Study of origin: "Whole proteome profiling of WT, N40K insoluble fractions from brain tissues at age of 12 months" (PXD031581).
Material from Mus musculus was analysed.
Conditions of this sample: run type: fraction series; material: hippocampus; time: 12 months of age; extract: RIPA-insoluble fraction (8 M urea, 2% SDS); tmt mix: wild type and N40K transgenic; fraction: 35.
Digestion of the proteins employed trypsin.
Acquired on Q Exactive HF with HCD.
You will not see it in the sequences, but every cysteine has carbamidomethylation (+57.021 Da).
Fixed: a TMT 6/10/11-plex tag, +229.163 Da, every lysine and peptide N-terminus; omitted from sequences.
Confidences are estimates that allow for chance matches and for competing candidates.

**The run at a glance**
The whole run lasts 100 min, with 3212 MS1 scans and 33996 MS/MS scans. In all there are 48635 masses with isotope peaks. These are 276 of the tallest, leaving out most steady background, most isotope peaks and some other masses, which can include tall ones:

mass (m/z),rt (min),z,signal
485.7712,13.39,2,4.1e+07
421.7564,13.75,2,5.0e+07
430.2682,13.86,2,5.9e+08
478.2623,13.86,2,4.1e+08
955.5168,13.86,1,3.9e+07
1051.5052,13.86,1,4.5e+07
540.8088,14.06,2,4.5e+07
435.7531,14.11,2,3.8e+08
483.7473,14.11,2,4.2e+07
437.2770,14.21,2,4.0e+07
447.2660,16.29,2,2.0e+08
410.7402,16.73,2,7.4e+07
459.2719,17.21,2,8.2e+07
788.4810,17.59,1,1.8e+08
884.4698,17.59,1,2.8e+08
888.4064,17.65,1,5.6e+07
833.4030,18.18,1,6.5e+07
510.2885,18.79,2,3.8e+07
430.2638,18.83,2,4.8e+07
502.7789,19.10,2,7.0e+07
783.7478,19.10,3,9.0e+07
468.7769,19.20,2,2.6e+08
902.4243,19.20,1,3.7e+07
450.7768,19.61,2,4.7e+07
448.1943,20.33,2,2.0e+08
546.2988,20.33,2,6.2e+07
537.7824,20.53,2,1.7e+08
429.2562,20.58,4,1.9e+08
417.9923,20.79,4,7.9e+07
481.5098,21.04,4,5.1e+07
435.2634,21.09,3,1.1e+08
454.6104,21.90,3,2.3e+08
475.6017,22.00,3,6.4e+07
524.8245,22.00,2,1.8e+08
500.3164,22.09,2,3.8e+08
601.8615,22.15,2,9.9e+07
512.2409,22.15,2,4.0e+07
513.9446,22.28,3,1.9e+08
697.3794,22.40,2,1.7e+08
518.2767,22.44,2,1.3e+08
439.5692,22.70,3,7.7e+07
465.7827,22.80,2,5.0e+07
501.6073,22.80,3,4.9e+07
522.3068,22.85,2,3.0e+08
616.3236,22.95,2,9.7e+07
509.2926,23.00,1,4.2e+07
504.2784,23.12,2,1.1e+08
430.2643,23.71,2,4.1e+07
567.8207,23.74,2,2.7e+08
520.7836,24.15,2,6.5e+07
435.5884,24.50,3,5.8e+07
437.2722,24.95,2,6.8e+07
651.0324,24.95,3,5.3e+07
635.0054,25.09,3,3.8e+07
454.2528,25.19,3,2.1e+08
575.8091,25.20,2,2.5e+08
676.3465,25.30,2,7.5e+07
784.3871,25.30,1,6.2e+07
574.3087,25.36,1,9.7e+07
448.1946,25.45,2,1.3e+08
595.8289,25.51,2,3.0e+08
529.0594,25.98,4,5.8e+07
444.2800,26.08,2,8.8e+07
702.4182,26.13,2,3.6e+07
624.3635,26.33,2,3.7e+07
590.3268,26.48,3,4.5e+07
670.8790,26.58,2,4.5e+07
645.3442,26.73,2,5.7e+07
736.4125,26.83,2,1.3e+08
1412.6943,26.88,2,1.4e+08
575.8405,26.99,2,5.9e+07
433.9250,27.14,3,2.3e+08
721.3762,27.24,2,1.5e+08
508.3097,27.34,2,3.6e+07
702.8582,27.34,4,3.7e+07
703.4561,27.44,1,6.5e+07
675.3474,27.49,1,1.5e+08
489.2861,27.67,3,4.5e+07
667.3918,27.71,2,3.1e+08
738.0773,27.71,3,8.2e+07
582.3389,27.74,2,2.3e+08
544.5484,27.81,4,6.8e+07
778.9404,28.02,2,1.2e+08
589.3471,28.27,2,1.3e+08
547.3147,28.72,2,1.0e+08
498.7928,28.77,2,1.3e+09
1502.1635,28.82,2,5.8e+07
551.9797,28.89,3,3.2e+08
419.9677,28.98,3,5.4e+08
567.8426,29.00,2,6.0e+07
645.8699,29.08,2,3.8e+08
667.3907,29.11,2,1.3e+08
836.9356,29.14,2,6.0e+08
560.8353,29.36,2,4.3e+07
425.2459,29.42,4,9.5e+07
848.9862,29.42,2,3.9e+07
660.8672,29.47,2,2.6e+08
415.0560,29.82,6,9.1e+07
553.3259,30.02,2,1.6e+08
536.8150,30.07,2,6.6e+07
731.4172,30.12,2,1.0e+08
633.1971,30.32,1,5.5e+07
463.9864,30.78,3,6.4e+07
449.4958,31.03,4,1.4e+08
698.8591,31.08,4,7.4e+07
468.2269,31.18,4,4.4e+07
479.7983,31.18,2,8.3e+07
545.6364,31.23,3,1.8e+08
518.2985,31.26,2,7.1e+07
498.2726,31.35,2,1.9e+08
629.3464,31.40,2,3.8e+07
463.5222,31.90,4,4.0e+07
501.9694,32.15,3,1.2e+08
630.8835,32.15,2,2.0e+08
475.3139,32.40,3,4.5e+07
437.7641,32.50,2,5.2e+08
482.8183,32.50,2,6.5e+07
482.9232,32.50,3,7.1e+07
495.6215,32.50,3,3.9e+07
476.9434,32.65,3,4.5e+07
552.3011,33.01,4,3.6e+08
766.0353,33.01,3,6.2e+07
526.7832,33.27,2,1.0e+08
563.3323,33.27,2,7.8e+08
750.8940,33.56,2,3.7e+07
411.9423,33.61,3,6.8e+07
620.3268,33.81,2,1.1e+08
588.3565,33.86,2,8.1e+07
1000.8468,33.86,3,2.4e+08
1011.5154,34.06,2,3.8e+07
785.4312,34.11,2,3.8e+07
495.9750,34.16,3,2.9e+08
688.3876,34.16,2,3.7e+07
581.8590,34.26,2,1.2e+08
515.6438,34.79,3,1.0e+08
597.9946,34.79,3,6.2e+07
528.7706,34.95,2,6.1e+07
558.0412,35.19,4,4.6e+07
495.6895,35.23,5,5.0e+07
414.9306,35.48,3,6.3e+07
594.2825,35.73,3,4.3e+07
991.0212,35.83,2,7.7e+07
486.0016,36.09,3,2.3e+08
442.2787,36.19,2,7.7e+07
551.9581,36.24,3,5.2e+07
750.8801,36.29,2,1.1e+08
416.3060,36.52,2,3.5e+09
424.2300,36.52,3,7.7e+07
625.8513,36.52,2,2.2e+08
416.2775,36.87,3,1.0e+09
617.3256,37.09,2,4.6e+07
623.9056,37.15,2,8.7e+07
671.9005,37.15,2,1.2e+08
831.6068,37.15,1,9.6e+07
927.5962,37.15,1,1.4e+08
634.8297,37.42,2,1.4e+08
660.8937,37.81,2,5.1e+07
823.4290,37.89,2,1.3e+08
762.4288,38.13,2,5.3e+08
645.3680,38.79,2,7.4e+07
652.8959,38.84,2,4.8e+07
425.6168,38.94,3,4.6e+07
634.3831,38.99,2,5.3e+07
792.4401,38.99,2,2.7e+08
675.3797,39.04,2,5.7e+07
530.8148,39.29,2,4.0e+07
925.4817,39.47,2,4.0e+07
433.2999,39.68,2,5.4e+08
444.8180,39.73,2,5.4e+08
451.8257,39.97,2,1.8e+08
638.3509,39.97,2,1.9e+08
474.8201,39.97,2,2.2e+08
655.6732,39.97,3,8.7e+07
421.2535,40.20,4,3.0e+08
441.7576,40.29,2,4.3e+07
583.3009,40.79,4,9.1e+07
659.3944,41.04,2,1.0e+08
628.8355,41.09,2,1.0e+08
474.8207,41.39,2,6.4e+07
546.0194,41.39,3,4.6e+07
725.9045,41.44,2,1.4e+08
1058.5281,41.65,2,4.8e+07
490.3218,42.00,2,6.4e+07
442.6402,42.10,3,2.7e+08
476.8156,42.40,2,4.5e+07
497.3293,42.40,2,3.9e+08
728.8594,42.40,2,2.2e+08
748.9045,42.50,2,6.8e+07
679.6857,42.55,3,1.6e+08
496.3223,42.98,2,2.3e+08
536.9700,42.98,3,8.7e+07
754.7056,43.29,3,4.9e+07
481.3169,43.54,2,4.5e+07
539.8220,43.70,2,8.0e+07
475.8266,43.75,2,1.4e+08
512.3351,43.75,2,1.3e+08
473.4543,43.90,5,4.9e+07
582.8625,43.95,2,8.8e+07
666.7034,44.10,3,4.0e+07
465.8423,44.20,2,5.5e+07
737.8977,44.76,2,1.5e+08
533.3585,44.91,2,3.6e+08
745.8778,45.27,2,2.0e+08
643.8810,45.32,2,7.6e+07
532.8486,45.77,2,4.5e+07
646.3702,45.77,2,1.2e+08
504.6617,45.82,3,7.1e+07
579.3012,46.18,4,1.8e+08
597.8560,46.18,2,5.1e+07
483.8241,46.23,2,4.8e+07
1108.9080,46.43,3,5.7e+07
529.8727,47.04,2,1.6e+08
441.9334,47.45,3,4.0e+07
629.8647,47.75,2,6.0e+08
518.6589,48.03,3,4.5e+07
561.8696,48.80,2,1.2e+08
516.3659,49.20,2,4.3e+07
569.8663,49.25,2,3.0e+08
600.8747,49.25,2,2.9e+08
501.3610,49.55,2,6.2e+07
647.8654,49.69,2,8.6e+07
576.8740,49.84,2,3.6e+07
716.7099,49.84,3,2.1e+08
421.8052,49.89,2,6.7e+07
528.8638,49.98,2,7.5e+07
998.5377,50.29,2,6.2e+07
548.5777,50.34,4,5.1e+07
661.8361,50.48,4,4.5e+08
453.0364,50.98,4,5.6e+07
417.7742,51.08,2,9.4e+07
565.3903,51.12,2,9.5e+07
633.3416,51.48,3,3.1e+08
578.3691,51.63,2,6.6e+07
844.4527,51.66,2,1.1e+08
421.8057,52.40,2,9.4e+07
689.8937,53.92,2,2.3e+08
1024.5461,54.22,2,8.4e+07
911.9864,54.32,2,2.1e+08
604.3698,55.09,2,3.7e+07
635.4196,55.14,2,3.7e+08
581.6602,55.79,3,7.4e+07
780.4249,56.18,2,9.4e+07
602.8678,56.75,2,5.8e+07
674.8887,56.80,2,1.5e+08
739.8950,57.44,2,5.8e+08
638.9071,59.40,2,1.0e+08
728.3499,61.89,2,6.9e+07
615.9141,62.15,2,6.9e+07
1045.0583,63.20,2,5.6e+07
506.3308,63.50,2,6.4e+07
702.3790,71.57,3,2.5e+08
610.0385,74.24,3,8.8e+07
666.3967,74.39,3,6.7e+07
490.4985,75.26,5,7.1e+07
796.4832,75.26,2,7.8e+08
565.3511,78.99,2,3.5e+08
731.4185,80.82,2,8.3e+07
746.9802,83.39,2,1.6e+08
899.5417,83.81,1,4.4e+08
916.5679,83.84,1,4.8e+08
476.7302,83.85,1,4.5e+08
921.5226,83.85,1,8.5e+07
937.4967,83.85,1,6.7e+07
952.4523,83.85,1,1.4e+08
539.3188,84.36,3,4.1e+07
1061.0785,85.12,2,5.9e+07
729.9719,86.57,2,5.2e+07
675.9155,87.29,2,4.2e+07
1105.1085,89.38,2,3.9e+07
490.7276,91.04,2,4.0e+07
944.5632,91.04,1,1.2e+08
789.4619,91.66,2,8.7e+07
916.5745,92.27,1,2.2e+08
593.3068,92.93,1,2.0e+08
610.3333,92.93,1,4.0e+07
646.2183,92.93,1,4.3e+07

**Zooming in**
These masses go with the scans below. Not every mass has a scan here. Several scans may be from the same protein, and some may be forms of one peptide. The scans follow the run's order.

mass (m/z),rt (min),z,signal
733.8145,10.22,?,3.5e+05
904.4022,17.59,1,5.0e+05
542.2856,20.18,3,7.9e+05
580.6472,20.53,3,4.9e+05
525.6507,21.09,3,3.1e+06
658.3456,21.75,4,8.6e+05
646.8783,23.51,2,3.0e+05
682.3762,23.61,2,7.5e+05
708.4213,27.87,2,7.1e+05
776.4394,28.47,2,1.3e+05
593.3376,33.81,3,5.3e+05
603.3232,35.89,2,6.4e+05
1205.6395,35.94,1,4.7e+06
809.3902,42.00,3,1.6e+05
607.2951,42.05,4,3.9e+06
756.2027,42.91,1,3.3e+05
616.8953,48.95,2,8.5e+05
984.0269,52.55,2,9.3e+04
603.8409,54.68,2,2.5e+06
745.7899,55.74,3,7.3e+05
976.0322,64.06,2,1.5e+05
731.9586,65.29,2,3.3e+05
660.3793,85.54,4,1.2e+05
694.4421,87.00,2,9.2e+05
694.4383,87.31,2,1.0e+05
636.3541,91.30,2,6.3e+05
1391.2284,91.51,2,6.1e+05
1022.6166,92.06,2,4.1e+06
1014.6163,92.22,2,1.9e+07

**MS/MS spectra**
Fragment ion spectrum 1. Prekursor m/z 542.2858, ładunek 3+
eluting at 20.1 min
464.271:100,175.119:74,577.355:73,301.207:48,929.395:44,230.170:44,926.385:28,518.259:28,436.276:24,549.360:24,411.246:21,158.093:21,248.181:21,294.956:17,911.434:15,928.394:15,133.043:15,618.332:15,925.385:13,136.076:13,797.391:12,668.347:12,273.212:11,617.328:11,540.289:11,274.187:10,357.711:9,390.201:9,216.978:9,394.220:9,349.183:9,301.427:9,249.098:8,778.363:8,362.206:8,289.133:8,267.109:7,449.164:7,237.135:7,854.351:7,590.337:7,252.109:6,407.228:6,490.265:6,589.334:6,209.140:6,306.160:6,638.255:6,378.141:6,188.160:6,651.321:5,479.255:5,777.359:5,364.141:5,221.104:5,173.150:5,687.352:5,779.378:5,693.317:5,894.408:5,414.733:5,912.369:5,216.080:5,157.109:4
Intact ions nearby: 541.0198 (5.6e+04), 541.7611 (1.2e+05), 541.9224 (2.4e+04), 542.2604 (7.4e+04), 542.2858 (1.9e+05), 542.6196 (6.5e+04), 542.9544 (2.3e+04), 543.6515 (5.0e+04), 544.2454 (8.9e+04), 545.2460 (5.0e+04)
Call: AYLHNEQEHVR (near certain)
Assignments:
- 136.076: Imm-Y
- 157.109: y1-18
- 158.093: y1-17
- 175.119: y1
- 209.140: int. HV-28
- 230.170: whole tag
- 237.135: int. HV
- 249.098: int. EH-18
- 252.109: int. HN
- 267.109: int. EH
- 273.212: a1
- 274.187: y2
- 301.207: b1
- 357.711: b4^2+
- 394.220: y3-17
- 411.246: y3
- 414.733: b5^2+
- 436.276: a2
- 464.271: b2
- 479.255: b6^2+
- 540.289: y4
- 549.360: a3
- 577.355: b3
- 651.321: y5-17
- 668.347: y5
- 779.378: y6-18
- 797.391: y6
- 894.408: y7-17
- 911.434: y7

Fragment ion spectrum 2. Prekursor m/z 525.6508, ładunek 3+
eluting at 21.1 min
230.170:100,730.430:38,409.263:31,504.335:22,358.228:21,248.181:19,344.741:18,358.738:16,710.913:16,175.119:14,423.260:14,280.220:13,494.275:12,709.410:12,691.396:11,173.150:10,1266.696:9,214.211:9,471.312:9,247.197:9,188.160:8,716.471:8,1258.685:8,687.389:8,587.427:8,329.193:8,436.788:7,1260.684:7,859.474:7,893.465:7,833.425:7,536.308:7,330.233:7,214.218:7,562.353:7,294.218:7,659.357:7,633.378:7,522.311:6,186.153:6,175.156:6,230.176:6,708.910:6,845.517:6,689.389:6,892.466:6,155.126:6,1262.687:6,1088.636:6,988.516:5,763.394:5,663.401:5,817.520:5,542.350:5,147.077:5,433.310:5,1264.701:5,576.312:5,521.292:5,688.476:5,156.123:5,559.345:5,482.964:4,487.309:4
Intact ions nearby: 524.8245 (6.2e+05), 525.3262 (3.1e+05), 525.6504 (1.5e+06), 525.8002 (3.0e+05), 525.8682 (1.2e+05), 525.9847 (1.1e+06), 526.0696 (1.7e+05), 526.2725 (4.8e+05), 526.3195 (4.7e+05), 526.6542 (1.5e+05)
Call: KEEPEKQ (near certain)
Assignments:
- 147.077: y1
- 230.170: whole tag
- 294.218: b1^2+
- 358.738: b2^2+
- 423.260: b3^2+
- 487.309: y2-17
- 504.335: y2
- 536.308: b5^2+
- 587.427: b1
- 633.378: y3
- 688.476: a2
- 716.471: b2
- 730.430: y4
- 817.520: a3
- 845.517: b3
- 859.474: y5
- 988.516: y6

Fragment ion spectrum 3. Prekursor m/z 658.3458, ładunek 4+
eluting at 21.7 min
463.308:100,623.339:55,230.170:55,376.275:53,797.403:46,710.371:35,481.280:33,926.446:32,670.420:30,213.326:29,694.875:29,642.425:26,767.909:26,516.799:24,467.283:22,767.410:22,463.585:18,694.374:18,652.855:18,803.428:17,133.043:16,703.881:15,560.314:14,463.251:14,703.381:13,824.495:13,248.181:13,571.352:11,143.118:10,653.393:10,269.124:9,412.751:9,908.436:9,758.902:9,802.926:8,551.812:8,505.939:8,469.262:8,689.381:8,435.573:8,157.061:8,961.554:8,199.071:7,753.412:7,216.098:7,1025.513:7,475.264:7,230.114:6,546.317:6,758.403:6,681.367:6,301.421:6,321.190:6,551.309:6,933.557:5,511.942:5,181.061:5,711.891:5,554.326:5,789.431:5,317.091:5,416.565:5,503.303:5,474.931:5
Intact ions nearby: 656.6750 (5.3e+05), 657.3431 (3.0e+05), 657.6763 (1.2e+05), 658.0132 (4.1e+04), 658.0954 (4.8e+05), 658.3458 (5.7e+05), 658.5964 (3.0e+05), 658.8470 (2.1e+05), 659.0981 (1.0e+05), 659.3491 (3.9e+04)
Call: RGQVPGHASQGTQAVESSCSK selected as M+1 (near certain)
Assignments:
- 133.043: Imm-C(cam)
- 216.098: int. SQ
- 230.114: int. TQ
- 230.170: whole tag
- 321.190: b7^3+
- 376.275: y1
- 412.751: b6^2+
- 416.565: b10^3+
- 435.573: b11^3+
- 463.308: y2
- 481.280: b7^2+
- 511.942: b13^3+
- 516.799: b8^2+
- 551.309: b9-18^2+
- 551.812: b9-18^2+ 13C
- 554.326: b3-17
- 560.314: b9^2+
- 571.352: b3
- 623.339: y3
- 642.425: a4
- 652.855: b11^2+
- 653.393: b4-17
- 670.420: b4
- 694.374: b12-18^2+
- 694.875: b12-18^2+ 13C
- 703.381: b12^2+
- 703.881: b12^2+ 13C
- 710.371: y4
- 758.403: b13-18^2+
- 758.902: b13-17^2+
- 767.410: b13^2+
- 767.909: b13^2+ 13C
- 797.403: y5
- 802.926: b14^2+
- 803.428: b14^2+ 13C
- 824.495: b6
- 908.436: y6-18
- 926.446: y6
- 933.557: a7
- 961.554: b7
- 1025.513: y7

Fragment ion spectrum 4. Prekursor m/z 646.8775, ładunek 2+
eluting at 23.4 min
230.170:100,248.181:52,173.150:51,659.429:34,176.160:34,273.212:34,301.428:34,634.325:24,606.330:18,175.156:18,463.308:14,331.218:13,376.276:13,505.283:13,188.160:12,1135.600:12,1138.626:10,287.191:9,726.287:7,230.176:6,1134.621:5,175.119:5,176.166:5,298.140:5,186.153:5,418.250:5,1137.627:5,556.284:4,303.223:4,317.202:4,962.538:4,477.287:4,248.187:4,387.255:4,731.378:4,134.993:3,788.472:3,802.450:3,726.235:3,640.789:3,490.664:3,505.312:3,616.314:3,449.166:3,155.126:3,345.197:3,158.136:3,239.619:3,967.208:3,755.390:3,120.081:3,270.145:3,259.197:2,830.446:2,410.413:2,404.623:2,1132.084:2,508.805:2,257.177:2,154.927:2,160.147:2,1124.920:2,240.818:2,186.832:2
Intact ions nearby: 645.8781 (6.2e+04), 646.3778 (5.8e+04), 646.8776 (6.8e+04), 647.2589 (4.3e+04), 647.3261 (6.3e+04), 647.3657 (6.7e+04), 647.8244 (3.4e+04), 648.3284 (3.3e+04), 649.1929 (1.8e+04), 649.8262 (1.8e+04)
Call: TSSEPVSK (near certain)
Assignments:
- 230.170: whole tag
- 303.223: a1
- 331.218: b1
- 376.276: y1
- 418.250: b2
- 463.308: y2
- 477.287: a3
- 505.283: b3
- 606.330: a4
- 616.314: b4-18
- 634.325: b4
- 659.429: y4
- 731.378: b5
- 788.472: y5
- 802.450: a6
- 830.446: b6
- 962.538: y7

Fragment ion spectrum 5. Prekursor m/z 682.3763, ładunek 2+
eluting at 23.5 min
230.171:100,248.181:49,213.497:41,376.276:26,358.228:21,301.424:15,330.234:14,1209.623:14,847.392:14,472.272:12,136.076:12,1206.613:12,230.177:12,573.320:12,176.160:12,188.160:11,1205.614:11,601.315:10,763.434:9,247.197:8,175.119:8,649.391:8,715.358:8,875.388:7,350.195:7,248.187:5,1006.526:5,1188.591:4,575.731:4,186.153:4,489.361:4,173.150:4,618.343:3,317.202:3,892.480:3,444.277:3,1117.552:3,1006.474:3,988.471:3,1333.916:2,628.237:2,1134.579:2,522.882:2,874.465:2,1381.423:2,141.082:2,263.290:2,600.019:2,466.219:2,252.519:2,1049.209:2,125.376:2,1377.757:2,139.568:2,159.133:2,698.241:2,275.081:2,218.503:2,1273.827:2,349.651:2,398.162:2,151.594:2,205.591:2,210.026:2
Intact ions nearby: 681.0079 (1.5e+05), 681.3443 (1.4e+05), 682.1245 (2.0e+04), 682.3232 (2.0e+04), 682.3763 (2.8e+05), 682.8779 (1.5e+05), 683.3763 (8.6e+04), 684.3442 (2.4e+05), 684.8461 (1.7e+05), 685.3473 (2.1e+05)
Call: QNENCLK (near certain)
Assignments:
- 230.171: whole tag
- 330.234: a1
- 358.228: b1
- 376.276: y1
- 444.277: a2
- 472.272: b2
- 489.361: y2
- 573.320: a3
- 601.315: b3
- 649.391: y3
- 715.358: b4
- 763.434: y4
- 847.392: a5
- 874.465: y5-18
- 875.388: b5
- 892.480: y5
- 988.471: b6
- 1006.526: y6

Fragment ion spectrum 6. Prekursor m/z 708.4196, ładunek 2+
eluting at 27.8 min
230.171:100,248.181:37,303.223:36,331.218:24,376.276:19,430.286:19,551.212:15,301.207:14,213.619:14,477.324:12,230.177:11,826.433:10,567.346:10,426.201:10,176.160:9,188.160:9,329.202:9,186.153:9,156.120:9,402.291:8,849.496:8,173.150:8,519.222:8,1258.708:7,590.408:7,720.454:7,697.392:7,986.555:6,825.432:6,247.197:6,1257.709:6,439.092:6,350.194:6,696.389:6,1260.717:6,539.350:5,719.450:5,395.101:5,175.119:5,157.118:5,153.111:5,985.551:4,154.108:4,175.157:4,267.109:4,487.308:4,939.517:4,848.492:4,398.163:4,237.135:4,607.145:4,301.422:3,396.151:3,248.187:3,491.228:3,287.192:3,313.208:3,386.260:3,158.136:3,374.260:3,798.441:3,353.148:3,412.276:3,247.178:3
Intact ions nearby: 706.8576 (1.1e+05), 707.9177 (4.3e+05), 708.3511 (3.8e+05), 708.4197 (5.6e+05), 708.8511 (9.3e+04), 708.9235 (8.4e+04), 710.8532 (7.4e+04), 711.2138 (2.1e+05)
Call: TVHEELTK selected as M+1 (near certain)
Assignments:
- 230.171: whole tag
- 303.223: a1
- 331.218: b1
- 376.276: y1
- 396.151: int. HEE
- 402.291: a2
- 412.276: b2-18
- 430.286: b2
- 477.324: y2
- 539.350: a3
- 567.346: b3
- 590.408: y3
- 696.389: b4
- 697.392: b4 13C
- 719.450: y4
- 720.454: y4 13C
- 825.432: b5
- 826.433: b5 13C
- 848.492: y5
- 849.496: y5 13C
- 985.551: y6
- 986.555: y6 13C

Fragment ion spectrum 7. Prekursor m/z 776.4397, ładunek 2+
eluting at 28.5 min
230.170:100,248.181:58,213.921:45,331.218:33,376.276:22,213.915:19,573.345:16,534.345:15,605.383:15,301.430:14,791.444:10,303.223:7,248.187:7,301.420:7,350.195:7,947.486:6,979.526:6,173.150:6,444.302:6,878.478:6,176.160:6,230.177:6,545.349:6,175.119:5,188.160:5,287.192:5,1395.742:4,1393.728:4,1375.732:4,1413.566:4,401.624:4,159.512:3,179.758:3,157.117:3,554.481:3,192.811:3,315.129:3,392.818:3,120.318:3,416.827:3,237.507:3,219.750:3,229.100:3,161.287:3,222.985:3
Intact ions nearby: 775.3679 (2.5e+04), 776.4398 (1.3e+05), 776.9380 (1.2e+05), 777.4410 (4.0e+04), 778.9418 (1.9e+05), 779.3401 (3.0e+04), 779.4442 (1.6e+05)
Call: TLETSGEAGTK (near certain)
Assignments:
- 230.170: whole tag
- 303.223: a1
- 315.129: int. GEAG
- 331.218: b1
- 376.276: y1
- 444.302: b2
- 534.345: y3
- 545.349: a3
- 573.345: b3
- 605.383: y4
- 791.444: y6
- 878.478: y7
- 947.486: b7
- 979.526: y8

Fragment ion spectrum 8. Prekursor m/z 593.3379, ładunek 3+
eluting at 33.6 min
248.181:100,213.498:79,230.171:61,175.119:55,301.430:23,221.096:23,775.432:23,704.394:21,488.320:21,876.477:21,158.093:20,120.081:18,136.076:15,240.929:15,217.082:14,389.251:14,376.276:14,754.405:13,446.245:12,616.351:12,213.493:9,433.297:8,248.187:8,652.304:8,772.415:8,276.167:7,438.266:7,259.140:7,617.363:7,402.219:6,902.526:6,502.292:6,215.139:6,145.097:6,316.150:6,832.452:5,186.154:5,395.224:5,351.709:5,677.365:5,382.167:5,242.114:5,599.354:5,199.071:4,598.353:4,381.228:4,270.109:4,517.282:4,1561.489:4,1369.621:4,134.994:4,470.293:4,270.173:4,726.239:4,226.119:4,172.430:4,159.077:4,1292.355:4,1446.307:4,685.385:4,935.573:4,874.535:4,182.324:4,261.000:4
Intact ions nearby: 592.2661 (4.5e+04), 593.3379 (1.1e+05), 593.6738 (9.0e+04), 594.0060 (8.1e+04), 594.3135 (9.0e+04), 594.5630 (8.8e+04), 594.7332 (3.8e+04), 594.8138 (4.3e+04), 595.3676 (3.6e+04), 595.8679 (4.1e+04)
Call: RTQSSLTASEVLTR (near certain)
Assignments:
- 158.093: y1-17
- 175.119: y1
- 230.171: whole tag
- 259.140: y2-17
- 276.167: y2
- 316.150: int. SEV
- 351.709: b4^2+
- 389.251: y3
- 395.224: b5^2+
- 470.293: b2-17
- 488.320: y4
- 502.292: b7^2+
- 598.353: b3-17
- 599.354: y5-18
- 617.363: y5
- 685.385: b4-17
- 704.394: y6
- 772.415: b5-17
- 775.432: y7
- 874.535: a6
- 876.477: y8
- 902.526: b6

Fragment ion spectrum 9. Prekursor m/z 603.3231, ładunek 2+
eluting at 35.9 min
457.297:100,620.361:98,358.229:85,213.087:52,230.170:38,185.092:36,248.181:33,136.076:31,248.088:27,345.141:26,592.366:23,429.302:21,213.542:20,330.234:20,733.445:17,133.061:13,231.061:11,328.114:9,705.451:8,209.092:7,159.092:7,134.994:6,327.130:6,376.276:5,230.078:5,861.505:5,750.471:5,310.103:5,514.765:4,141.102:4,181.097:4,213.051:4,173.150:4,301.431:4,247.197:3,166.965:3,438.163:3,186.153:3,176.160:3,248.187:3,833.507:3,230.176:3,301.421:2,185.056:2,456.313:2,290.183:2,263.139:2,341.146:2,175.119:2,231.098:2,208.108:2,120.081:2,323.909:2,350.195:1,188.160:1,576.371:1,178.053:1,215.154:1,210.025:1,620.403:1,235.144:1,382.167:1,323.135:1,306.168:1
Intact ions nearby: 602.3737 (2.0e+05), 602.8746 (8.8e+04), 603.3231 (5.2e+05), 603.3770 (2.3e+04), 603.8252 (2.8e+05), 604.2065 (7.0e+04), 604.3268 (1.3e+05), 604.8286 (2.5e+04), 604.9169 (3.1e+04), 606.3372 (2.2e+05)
Call: QVYIQPDN (near certain)
Assignments:
- 133.061: y1
- 136.076: Imm-Y
- 185.092: int. PD-28
- 213.087: int. PD
- 230.078: y2-18
- 230.170: whole tag
- 231.061: y2-17
- 235.144: int. VY-28
- 248.088: y2
- 263.139: int. VY
- 327.130: y3-18
- 328.114: y3-17
- 330.234: a1
- 341.146: int. QPD
- 345.141: y3
- 358.229: b1
- 429.302: a2
- 457.297: b2
- 592.366: a3
- 620.361: b3
- 705.451: a4
- 733.445: b4
- 833.507: a5
- 861.505: b5

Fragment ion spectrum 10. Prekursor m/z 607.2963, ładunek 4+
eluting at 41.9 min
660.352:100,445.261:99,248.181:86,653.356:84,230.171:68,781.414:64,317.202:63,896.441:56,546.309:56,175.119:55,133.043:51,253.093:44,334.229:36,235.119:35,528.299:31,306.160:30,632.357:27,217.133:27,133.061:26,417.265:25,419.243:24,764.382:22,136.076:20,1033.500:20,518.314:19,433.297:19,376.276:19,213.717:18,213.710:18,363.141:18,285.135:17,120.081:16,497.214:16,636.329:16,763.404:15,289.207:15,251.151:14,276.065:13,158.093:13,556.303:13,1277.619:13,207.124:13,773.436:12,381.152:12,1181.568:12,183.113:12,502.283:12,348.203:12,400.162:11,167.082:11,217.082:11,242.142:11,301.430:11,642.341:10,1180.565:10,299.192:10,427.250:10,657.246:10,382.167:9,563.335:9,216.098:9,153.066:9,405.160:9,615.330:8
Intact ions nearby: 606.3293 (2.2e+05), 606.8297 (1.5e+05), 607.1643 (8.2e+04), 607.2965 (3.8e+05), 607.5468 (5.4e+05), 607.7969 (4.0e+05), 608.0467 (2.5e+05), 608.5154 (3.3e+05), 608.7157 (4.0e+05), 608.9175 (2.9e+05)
Call: SQTNLTDCPFHDQPHLMR (near certain)
Assignments:
- 120.081: Imm-F
- 133.043: Imm-C(cam)
- 158.093: y1-17
- 175.119: y1
- 207.124: int. PH-28
- 216.098: int. TN
- 217.082: int. TD
- 230.171: whole tag
- 235.119: int. PH
- 251.151: int. HL
- 253.093: int. HD
- 276.065: int. DC
- 285.135: int. FH
- 289.207: a1
- 306.160: y2
- 317.202: b1
- 348.203: int. PHL
- 381.152: int. HDQ
- 400.162: int. FHD
- 405.160: int. CPF
- 417.265: a2
- 419.243: y3
- 427.250: b2-18
- 445.261: b2
- 497.214: int. PFHD
- 518.314: a3
- 528.299: b3-18
- 546.309: b3
- 556.303: y4
- 632.357: a4
- 636.329: y5-17
- 642.341: b4-18
- 653.356: y5
- 660.352: b4
- 764.382: y6-17
- 773.436: b5
- 781.414: y6
- 896.441: y7
- 1033.500: y8
- 1180.565: y9
- 1181.568: y9 13C
- 1277.619: y10

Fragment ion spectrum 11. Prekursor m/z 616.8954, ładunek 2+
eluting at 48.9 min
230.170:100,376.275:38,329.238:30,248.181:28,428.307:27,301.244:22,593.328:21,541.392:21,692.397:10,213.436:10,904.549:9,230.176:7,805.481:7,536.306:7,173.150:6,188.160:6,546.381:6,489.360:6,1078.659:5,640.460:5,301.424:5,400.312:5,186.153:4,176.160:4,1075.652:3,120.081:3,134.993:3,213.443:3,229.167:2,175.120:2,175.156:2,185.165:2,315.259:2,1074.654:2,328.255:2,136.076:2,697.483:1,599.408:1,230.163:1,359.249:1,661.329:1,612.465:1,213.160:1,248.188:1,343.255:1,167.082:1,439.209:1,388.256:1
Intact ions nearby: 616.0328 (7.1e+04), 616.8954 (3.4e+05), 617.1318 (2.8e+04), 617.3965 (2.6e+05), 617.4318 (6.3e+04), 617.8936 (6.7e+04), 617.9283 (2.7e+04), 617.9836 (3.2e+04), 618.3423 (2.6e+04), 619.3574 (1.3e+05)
Call: VVLVGCK (near certain)
Assignments:
- 185.165: int. VL-28
- 213.160: int. VL
- 230.170: whole tag
- 301.244: a1
- 329.238: b1
- 359.249: y1-17
- 376.275: y1
- 400.312: a2
- 428.307: b2
- 536.306: y2
- 541.392: b3
- 593.328: y3
- 612.465: a4
- 640.460: b4
- 692.397: y4
- 697.483: b5
- 805.481: y5
- 904.549: y6

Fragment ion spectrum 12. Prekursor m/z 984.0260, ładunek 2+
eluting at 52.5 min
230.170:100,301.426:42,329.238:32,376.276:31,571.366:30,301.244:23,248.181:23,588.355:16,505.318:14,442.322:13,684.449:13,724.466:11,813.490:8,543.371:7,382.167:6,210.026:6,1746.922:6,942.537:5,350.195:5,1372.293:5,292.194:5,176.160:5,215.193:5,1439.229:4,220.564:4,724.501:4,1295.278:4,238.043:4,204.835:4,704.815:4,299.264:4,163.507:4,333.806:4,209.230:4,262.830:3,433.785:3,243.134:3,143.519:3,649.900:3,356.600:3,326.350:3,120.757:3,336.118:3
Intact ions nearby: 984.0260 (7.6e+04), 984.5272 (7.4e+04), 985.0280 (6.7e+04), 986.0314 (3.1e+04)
Call: VLELEESNTAM[+15.9949]EK (near certain)
Assignments:
- 230.170: whole tag
- 301.244: a1
- 329.238: b1
- 376.276: y1
- 442.322: b2
- 505.318: y2
- 543.371: a3
- 571.366: b3
- 588.355: y3-64
- 684.449: b4
- 813.490: b5
- 942.537: b6

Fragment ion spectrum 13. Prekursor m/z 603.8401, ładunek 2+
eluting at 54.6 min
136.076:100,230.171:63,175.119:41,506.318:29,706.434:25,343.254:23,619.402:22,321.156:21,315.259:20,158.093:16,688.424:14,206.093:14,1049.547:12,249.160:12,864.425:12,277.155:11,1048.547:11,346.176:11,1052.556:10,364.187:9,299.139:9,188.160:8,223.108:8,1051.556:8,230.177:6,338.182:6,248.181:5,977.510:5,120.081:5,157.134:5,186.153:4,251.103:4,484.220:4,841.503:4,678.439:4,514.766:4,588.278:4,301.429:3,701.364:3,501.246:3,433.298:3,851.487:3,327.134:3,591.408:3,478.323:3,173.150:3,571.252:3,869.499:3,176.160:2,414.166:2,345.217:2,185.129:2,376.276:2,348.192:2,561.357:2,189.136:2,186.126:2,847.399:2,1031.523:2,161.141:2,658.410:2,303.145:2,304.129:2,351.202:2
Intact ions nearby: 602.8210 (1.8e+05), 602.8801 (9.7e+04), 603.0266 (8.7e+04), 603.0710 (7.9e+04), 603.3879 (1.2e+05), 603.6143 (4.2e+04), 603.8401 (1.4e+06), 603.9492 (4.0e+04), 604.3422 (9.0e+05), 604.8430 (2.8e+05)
Call: IYLSYYR (near certain)
Assignments:
- 136.076: Imm-Y
- 158.093: y1-17
- 175.119: y1
- 223.108: int. SY-28
- 230.171: whole tag
- 249.160: int. YL-28
- 251.103: int. SY
- 277.155: int. YL
- 299.139: int. YY-28
- 315.259: a1
- 321.156: y2-17
- 327.134: int. YY
- 338.182: y2
- 343.254: b1
- 346.176: int. YLS-18
- 364.187: int. YLS
- 414.166: int. SYY
- 478.323: a2
- 484.220: y3-17
- 501.246: y3
- 506.318: b2
- 571.252: y4-17
- 588.278: y4
- 591.408: a3
- 619.402: b3
- 678.439: a4
- 688.424: b4-18
- 701.364: y5
- 706.434: b4
- 841.503: a5
- 847.399: y6-17
- 851.487: b5-18
- 864.425: y6
- 869.499: b5

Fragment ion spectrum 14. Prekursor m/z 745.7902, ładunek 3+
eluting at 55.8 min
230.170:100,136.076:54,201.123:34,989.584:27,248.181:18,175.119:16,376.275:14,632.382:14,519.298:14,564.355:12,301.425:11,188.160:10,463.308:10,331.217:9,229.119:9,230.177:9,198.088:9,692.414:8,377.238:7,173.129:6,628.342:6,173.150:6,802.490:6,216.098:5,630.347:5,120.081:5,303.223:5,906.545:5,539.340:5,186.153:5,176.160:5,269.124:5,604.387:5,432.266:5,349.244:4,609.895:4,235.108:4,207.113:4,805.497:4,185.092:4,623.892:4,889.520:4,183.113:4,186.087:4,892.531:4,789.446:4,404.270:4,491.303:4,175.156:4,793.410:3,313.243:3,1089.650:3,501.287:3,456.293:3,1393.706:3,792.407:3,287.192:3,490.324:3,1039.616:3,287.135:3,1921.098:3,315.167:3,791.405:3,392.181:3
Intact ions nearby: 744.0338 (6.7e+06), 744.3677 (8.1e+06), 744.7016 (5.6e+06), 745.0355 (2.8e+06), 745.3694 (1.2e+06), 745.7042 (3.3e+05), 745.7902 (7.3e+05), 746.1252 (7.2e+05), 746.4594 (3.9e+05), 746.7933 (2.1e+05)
Call: TTSLLGSKPSLQTSK (near certain)
Assignments:
- 230.170: whole tag
- 303.223: a1
- 331.217: b1
- 376.275: y1
- 404.270: a2
- 432.266: b2
- 463.308: y2
- 491.303: a3
- 501.287: b3-18
- 519.298: b3
- 564.355: y3
- 604.387: a4
- 623.892: b8^2+
- 632.382: b4
- 692.414: y4
- 802.490: b6
- 805.497: y5
- 889.520: b7
- 892.531: y6
- 989.584: y7

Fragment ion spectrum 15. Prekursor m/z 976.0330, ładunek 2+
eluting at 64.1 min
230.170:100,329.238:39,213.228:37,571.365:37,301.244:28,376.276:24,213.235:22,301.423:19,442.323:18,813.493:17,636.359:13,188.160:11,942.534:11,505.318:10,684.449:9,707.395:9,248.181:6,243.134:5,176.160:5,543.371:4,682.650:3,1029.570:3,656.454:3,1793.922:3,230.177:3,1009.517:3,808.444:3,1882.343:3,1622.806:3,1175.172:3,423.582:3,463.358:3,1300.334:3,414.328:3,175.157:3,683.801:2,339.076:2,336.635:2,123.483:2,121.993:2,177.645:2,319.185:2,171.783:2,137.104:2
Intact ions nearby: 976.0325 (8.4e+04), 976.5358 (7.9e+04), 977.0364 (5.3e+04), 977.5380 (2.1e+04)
Against scan 12, this peptide measures about 15.99 Da lighter. Recurring here: scan 12's b1, b2, b3, b4, b5, b6, y1 and y2.
Call: VLELEESNTAMEK (near certain)
Assignments:
- 230.170: whole tag
- 243.134: int. LE
- 301.244: a1
- 329.238: b1
- 376.276: y1
- 414.328: a2
- 442.323: b2
- 505.318: y2
- 543.371: a3
- 571.365: b3
- 636.359: y3
- 656.454: a4
- 684.449: b4
- 707.395: y4
- 808.444: y5
- 813.493: b5
- 942.534: b6
- 1009.517: y7
- 1029.570: b7
- 1622.806: y12

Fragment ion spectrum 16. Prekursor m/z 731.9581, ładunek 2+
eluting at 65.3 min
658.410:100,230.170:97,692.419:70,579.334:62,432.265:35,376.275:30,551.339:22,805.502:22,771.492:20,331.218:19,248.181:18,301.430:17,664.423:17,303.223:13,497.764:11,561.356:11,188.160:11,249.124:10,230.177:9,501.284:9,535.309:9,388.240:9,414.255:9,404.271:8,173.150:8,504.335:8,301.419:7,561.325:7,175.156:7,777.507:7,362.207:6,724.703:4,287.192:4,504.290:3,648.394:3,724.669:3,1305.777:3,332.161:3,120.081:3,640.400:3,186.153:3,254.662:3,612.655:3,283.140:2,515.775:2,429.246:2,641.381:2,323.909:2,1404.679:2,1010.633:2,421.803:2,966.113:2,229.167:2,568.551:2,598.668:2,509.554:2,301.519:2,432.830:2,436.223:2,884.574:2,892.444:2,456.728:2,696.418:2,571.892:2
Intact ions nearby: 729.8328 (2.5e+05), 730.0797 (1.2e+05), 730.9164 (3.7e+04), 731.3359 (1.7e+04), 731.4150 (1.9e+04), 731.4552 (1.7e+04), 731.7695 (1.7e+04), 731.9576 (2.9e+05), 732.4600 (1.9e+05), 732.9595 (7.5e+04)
Call: TTFLLPGQK (near certain)
Assignments:
- 120.081: Imm-F
- 230.170: whole tag
- 249.124: int. TF
- 283.140: int. PGQ
- 303.223: a1
- 331.218: b1
- 362.207: int. TFL
- 376.275: y1
- 404.271: a2
- 414.255: b2-18
- 432.265: b2
- 504.335: y2
- 551.339: a3
- 561.325: b3-18
- 561.356: y3
- 579.334: b3
- 640.400: y4-18
- 641.381: y4-17
- 658.410: y4
- 664.423: a4
- 692.419: b4
- 771.492: y5
- 777.507: a5
- 805.502: b5
- 884.574: y6

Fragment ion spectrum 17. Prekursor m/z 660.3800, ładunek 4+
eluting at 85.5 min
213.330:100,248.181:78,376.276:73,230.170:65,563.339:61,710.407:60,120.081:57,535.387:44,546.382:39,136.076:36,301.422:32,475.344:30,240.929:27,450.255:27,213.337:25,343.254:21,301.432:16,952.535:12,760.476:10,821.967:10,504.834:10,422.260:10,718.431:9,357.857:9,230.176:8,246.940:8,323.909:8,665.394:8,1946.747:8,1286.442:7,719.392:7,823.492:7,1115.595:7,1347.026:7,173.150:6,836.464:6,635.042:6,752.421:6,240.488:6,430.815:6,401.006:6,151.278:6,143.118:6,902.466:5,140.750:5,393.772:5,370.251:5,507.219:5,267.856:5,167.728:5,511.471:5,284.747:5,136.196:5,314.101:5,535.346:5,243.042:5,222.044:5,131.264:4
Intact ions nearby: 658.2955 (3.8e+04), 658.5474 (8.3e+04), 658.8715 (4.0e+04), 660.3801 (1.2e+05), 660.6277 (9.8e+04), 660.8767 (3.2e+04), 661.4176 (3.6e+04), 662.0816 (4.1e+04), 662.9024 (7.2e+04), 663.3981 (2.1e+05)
Call: none found

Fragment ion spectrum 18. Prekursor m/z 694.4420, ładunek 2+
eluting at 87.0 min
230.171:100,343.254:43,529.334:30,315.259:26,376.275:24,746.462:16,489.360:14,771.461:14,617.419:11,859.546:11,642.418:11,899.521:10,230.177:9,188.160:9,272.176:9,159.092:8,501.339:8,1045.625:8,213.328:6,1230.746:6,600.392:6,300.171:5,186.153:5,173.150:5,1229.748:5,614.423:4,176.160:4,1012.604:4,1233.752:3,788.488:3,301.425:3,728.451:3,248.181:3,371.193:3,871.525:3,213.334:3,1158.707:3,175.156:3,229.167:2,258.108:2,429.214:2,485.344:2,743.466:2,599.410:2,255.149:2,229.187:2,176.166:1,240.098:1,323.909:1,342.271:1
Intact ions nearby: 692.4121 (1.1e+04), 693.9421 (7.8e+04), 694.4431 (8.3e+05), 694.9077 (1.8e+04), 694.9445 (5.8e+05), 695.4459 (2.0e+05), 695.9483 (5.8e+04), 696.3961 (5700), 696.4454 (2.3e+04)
Call: LWIEQLK (near certain)
Assignments:
- 159.092: Imm-W
- 230.171: whole tag
- 240.098: int. EQ-18
- 258.108: int. EQ
- 272.176: int. WI-28
- 300.171: int. WI
- 315.259: a1
- 343.254: b1
- 371.193: int. IEQ
- 376.275: y1
- 429.214: int. WIE
- 489.360: y2
- 501.339: a2
- 529.334: b2
- 599.410: y3-18
- 600.392: y3-17
- 614.423: a3
- 617.419: y3
- 642.418: b3
- 728.451: y4-18
- 743.466: a4
- 746.462: y4
- 771.461: b4
- 859.546: y5
- 871.525: a5
- 899.521: b5
- 1012.604: b6
- 1045.625: y6

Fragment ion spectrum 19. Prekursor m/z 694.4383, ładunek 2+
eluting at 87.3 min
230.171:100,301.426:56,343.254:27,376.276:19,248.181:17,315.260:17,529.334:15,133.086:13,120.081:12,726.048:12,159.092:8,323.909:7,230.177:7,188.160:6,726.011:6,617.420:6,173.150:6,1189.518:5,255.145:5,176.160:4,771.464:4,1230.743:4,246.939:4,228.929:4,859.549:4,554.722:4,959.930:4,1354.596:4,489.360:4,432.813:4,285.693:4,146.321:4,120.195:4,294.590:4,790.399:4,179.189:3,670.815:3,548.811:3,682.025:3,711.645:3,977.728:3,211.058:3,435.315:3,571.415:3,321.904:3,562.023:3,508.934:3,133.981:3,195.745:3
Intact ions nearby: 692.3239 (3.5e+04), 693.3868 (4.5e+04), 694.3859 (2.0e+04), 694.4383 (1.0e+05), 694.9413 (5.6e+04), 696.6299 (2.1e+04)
The same precursor as scan 18 and at about the same time. Shared peaks include that scan's b1, b2, b4, y1, y2, y3 and y5.
Call: LWIEQLK (near certain)
Assignments:
- 159.092: Imm-W
- 230.171: whole tag
- 315.260: a1
- 343.254: b1
- 376.276: y1
- 489.360: y2
- 529.334: b2
- 617.420: y3
- 771.464: b4
- 859.549: y5

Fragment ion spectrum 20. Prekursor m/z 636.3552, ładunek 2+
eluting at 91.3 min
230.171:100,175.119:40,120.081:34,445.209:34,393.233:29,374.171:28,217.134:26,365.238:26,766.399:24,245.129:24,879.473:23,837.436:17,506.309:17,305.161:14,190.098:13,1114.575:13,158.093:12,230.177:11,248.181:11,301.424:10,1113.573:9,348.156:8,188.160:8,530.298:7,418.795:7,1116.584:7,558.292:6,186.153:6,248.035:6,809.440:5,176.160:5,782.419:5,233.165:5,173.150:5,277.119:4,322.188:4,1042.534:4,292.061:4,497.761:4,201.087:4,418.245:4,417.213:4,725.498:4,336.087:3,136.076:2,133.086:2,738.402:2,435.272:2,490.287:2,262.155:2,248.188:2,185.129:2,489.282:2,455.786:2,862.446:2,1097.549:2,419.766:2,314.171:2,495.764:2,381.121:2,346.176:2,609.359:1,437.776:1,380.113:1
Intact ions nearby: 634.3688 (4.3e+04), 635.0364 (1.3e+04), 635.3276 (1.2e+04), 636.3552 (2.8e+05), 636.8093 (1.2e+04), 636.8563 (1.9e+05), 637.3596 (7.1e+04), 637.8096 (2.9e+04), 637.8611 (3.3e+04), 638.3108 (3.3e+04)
Call: YPFEALFR (near certain)
Assignments:
- 120.081: Imm-F
- 136.076: Imm-Y
- 158.093: y1-17
- 175.119: y1
- 230.171: whole tag
- 305.161: y2-17
- 314.171: int. EAL
- 322.188: y2
- 348.156: int. FEA
- 365.238: a1
- 374.171: int. PFE
- 393.233: b1
- 418.245: y3-17
- 435.272: y3
- 445.209: int. PFEA
- 489.282: y4-17
- 490.287: b2
- 506.309: y4
- 558.292: int. PFEAL
- 609.359: a3
- 738.402: a4
- 766.399: b4
- 782.419: y6
- 809.440: a5
- 837.436: b5
- 862.446: y7-17
- 879.473: y7

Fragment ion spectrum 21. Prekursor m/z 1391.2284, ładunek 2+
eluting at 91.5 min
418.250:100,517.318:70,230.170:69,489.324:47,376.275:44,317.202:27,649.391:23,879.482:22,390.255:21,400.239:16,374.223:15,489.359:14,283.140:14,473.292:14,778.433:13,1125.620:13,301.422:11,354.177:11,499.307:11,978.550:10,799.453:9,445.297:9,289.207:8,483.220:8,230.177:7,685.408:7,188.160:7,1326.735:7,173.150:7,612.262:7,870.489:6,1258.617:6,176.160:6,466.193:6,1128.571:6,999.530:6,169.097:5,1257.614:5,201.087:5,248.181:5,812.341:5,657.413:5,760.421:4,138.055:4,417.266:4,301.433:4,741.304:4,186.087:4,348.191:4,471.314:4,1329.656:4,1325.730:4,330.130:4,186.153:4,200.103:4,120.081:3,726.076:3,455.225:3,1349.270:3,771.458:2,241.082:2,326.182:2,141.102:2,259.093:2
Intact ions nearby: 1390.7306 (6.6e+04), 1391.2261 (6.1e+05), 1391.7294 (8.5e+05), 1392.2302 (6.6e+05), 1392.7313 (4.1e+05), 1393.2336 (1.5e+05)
Call: STVPANAEEEAQSLFVTECIK (near certain)
Assignments:
- 120.081: Imm-F
- 141.102: int. PA-28
- 169.097: int. PA
- 186.087: int. AN
- 200.103: int. AQ
- 201.087: int. AE
- 230.170: whole tag
- 241.082: int. EE-18
- 259.093: int. EE
- 283.140: int. PAN
- 289.207: a1
- 317.202: b1
- 330.130: int. AEE
- 348.191: int. SLF
- 354.177: int. PANA
- 376.275: y1
- 390.255: a2
- 400.239: b2-18
- 418.250: b2
- 483.220: int. PANAE
- 489.324: a3
- 489.359: y2
- 499.307: b3-18
- 517.318: b3
- 612.262: int. PANAEE
- 649.391: y3
- 657.413: a5
- 685.408: b5
- 760.421: y4-18
- 771.458: a6
- 778.433: y4
- 799.453: b6
- 870.489: b7
- 879.482: y5
- 978.550: y6
- 999.530: b8
- 1125.620: y7
- 1128.571: b9
- 1257.614: b10
- 1258.617: b10 13C
- 1325.730: y9

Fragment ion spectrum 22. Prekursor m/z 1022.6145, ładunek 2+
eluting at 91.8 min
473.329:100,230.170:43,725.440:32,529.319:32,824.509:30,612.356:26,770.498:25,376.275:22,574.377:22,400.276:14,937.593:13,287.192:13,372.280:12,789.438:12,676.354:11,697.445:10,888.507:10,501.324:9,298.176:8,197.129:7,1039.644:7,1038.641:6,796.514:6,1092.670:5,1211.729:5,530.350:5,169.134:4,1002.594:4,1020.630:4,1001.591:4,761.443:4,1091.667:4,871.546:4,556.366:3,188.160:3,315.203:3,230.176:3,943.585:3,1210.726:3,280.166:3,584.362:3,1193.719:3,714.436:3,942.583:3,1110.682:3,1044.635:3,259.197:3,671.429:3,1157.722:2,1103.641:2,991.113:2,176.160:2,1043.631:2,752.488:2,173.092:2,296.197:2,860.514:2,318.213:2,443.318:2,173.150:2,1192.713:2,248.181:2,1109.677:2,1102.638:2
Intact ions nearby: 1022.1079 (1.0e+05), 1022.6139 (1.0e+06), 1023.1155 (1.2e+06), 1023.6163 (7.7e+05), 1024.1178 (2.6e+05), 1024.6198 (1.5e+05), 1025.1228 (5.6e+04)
Call: GLEM[+15.9949]LVLTATPVTPK (near certain)
Assignments:
- 169.134: int. PV-28
- 173.092: int. TA
- 197.129: int. PV
- 230.170: whole tag
- 259.197: a1
- 280.166: int. TPV-18
- 287.192: b1
- 298.176: int. TPV
- 372.280: a2
- 376.275: y1
- 400.276: b2
- 473.329: y2
- 501.324: a3
- 529.319: b3
- 556.366: y3-18
- 574.377: y3
- 612.356: b4-64
- 676.354: b4
- 725.440: b5-64
- 752.488: y5-18
- 761.443: a5
- 770.498: y5
- 789.438: b5
- 824.509: b6-64
- 860.514: a6
- 871.546: y6
- 888.507: b6
- 937.593: b7-64
- 942.583: y7
- 943.585: y7 13C
- 1001.591: b7
- 1002.594: b7 13C
- 1038.641: b8-64
- 1039.644: b8-64 13C
- 1043.631: y8
- 1044.635: y8 13C
- 1102.638: b8
- 1103.641: b8 13C
- 1109.677: b9-64
- 1210.726: b10-64

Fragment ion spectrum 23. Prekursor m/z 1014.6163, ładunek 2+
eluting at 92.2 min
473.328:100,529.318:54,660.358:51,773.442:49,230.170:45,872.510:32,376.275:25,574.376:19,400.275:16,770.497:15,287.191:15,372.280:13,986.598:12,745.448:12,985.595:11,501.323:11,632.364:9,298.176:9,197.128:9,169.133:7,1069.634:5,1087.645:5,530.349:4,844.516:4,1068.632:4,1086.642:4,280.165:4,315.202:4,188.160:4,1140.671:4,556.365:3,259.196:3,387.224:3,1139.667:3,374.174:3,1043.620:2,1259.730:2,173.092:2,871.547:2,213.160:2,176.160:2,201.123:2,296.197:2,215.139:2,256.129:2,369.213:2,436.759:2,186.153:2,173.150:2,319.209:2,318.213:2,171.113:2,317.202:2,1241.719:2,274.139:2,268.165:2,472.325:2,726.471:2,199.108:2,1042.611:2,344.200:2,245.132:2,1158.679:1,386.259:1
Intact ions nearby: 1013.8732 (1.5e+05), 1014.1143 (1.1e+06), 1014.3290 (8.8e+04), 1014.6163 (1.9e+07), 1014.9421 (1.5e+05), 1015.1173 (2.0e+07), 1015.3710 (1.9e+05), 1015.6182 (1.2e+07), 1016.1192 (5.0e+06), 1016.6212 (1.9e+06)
Compared with scan 22, this peptide measures about 16.00 Da lighter. Shared peaks include that scan's b2, b3, y1, y2, y3, y5, y6 and y8. Shifted by that mass: that scan's b4 to 660.358, b5 to 773.442, b6 to 872.510, b7 to 985.595, b8 to 1086.642.
Call: GLEMLVLTATPVTPK (near certain)
Assignments:
- 169.133: int. PV-28
- 171.113: int. TP-28
- 173.092: int. TA
- 197.128: int. PV
- 199.108: int. TP
- 201.123: int. VT
- 213.160: int. LV
- 215.139: int. LT
- 230.170: whole tag
- 245.132: int. ML
- 256.129: int. TAT-18
- 259.196: a1
- 274.139: int. TAT
- 280.165: int. TPV-18
- 287.191: b1
- 298.176: int. TPV
- 344.200: int. MLV
- 369.213: int. ATPV
- 372.280: a2
- 374.174: int. LEM
- 376.275: y1
- 387.224: int. LTAT
- 400.275: b2
- 473.328: y2
- 501.323: a3
- 529.318: b3
- 556.365: y3-18
- 574.376: y3
- 632.364: a4
- 660.358: b4
- 745.448: a5
- 770.497: y5
- 773.442: b5
- 844.516: a6
- 871.547: y6
- 872.510: b6
- 985.595: b7
- 986.598: b7 13C
- 1043.620: y8
- 1068.632: b8-18
- 1069.634: b8-18 13C
- 1086.642: b8
- 1087.645: b8 13C
- 1139.667: b9-18

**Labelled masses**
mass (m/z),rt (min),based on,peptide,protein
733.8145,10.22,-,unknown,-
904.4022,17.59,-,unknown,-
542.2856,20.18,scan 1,AYLHNEQEHVR,Lmtk2
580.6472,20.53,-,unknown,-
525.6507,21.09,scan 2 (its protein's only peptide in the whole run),KEEPEKQ,Iscu (rests on one peptide)
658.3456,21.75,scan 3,RGQVPGHASQGTQAVESSCSK selected as M+1,Luzp1
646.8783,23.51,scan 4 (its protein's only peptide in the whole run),TSSEPVSK,Bicd1 (rests on one peptide)
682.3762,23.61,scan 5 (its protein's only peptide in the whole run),QNENCLK,Ano3 (rests on one peptide)
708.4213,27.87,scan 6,TVHEELTK selected as M+1,Dock9
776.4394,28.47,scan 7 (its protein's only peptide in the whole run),TLETSGEAGTK,Hps6 (rests on one peptide)
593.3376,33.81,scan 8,RTQSSLTASEVLTR,Luzp1
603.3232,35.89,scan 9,QVYIQPDN,Capzb
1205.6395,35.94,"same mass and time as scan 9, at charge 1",QVYIQPDN,Capzb
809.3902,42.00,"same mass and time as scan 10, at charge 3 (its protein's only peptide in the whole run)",SQTNLTDCPFHDQPHLMR,Cst3 (rests on one peptide)
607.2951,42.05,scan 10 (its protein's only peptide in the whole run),SQTNLTDCPFHDQPHLMR,Cst3 (rests on one peptide)
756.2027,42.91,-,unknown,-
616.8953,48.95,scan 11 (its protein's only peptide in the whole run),VVLVGCK,Rnd2 (rests on one peptide)
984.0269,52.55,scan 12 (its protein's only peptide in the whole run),VLELEESNTAM[+15.9949]EK,"Krt9 (or a close relative), a contaminant (rests on one peptide)"
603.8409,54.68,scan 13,IYLSYYR,Vps52
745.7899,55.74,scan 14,TTSLLGSKPSLQTSK,Lmtk2
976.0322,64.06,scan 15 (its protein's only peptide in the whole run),VLELEESNTAMEK,"Krt9 (or a close relative), a contaminant (rests on one peptide)"
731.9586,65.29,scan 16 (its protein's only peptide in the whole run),TTFLLPGQK,Arhgef10l (rests on one peptide)
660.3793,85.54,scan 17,unknown,-
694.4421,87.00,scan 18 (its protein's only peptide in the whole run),LWIEQLK,Slitrk5 (rests on one peptide)
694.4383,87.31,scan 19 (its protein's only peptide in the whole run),LWIEQLK,Slitrk5 (rests on one peptide)
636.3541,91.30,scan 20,YPFEALFR,Vps52
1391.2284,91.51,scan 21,STVPANAEEEAQSLFVTECIK,Dock9
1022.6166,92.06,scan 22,GLEM[+15.9949]LVLTATPVTPK,Fbxo41
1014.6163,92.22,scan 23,GLEMLVLTATPVTPK,Fbxo41

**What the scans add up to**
- Scans 1 and 14: 2 peptides of Serine/threonine-protein kinase LMTK2 (Lmtk2, Q3TYD6). These scans cover residues 223-233 and 1401-1415 of its 1471 residues.
- Scans 3 and 8: 2 peptides of Leucine zipper protein 1 (Luzp1, Q8R4U7). These scans cover residues 543-563 and 985-998 of its 1068 residues.
- Scans 6 and 21: 2 peptides of Dedicator of cytokinesis protein 9 (Dock9, Q8BIK4). These scans cover residues 106-126 and 940-947 of its 2055 residues.
- Scans 13 and 20: 2 peptides of Vacuolar protein sorting-associated protein 52 homolog (Vps52, Q8C754). These scans cover residues 295-301 and 376-383 of its 723 residues.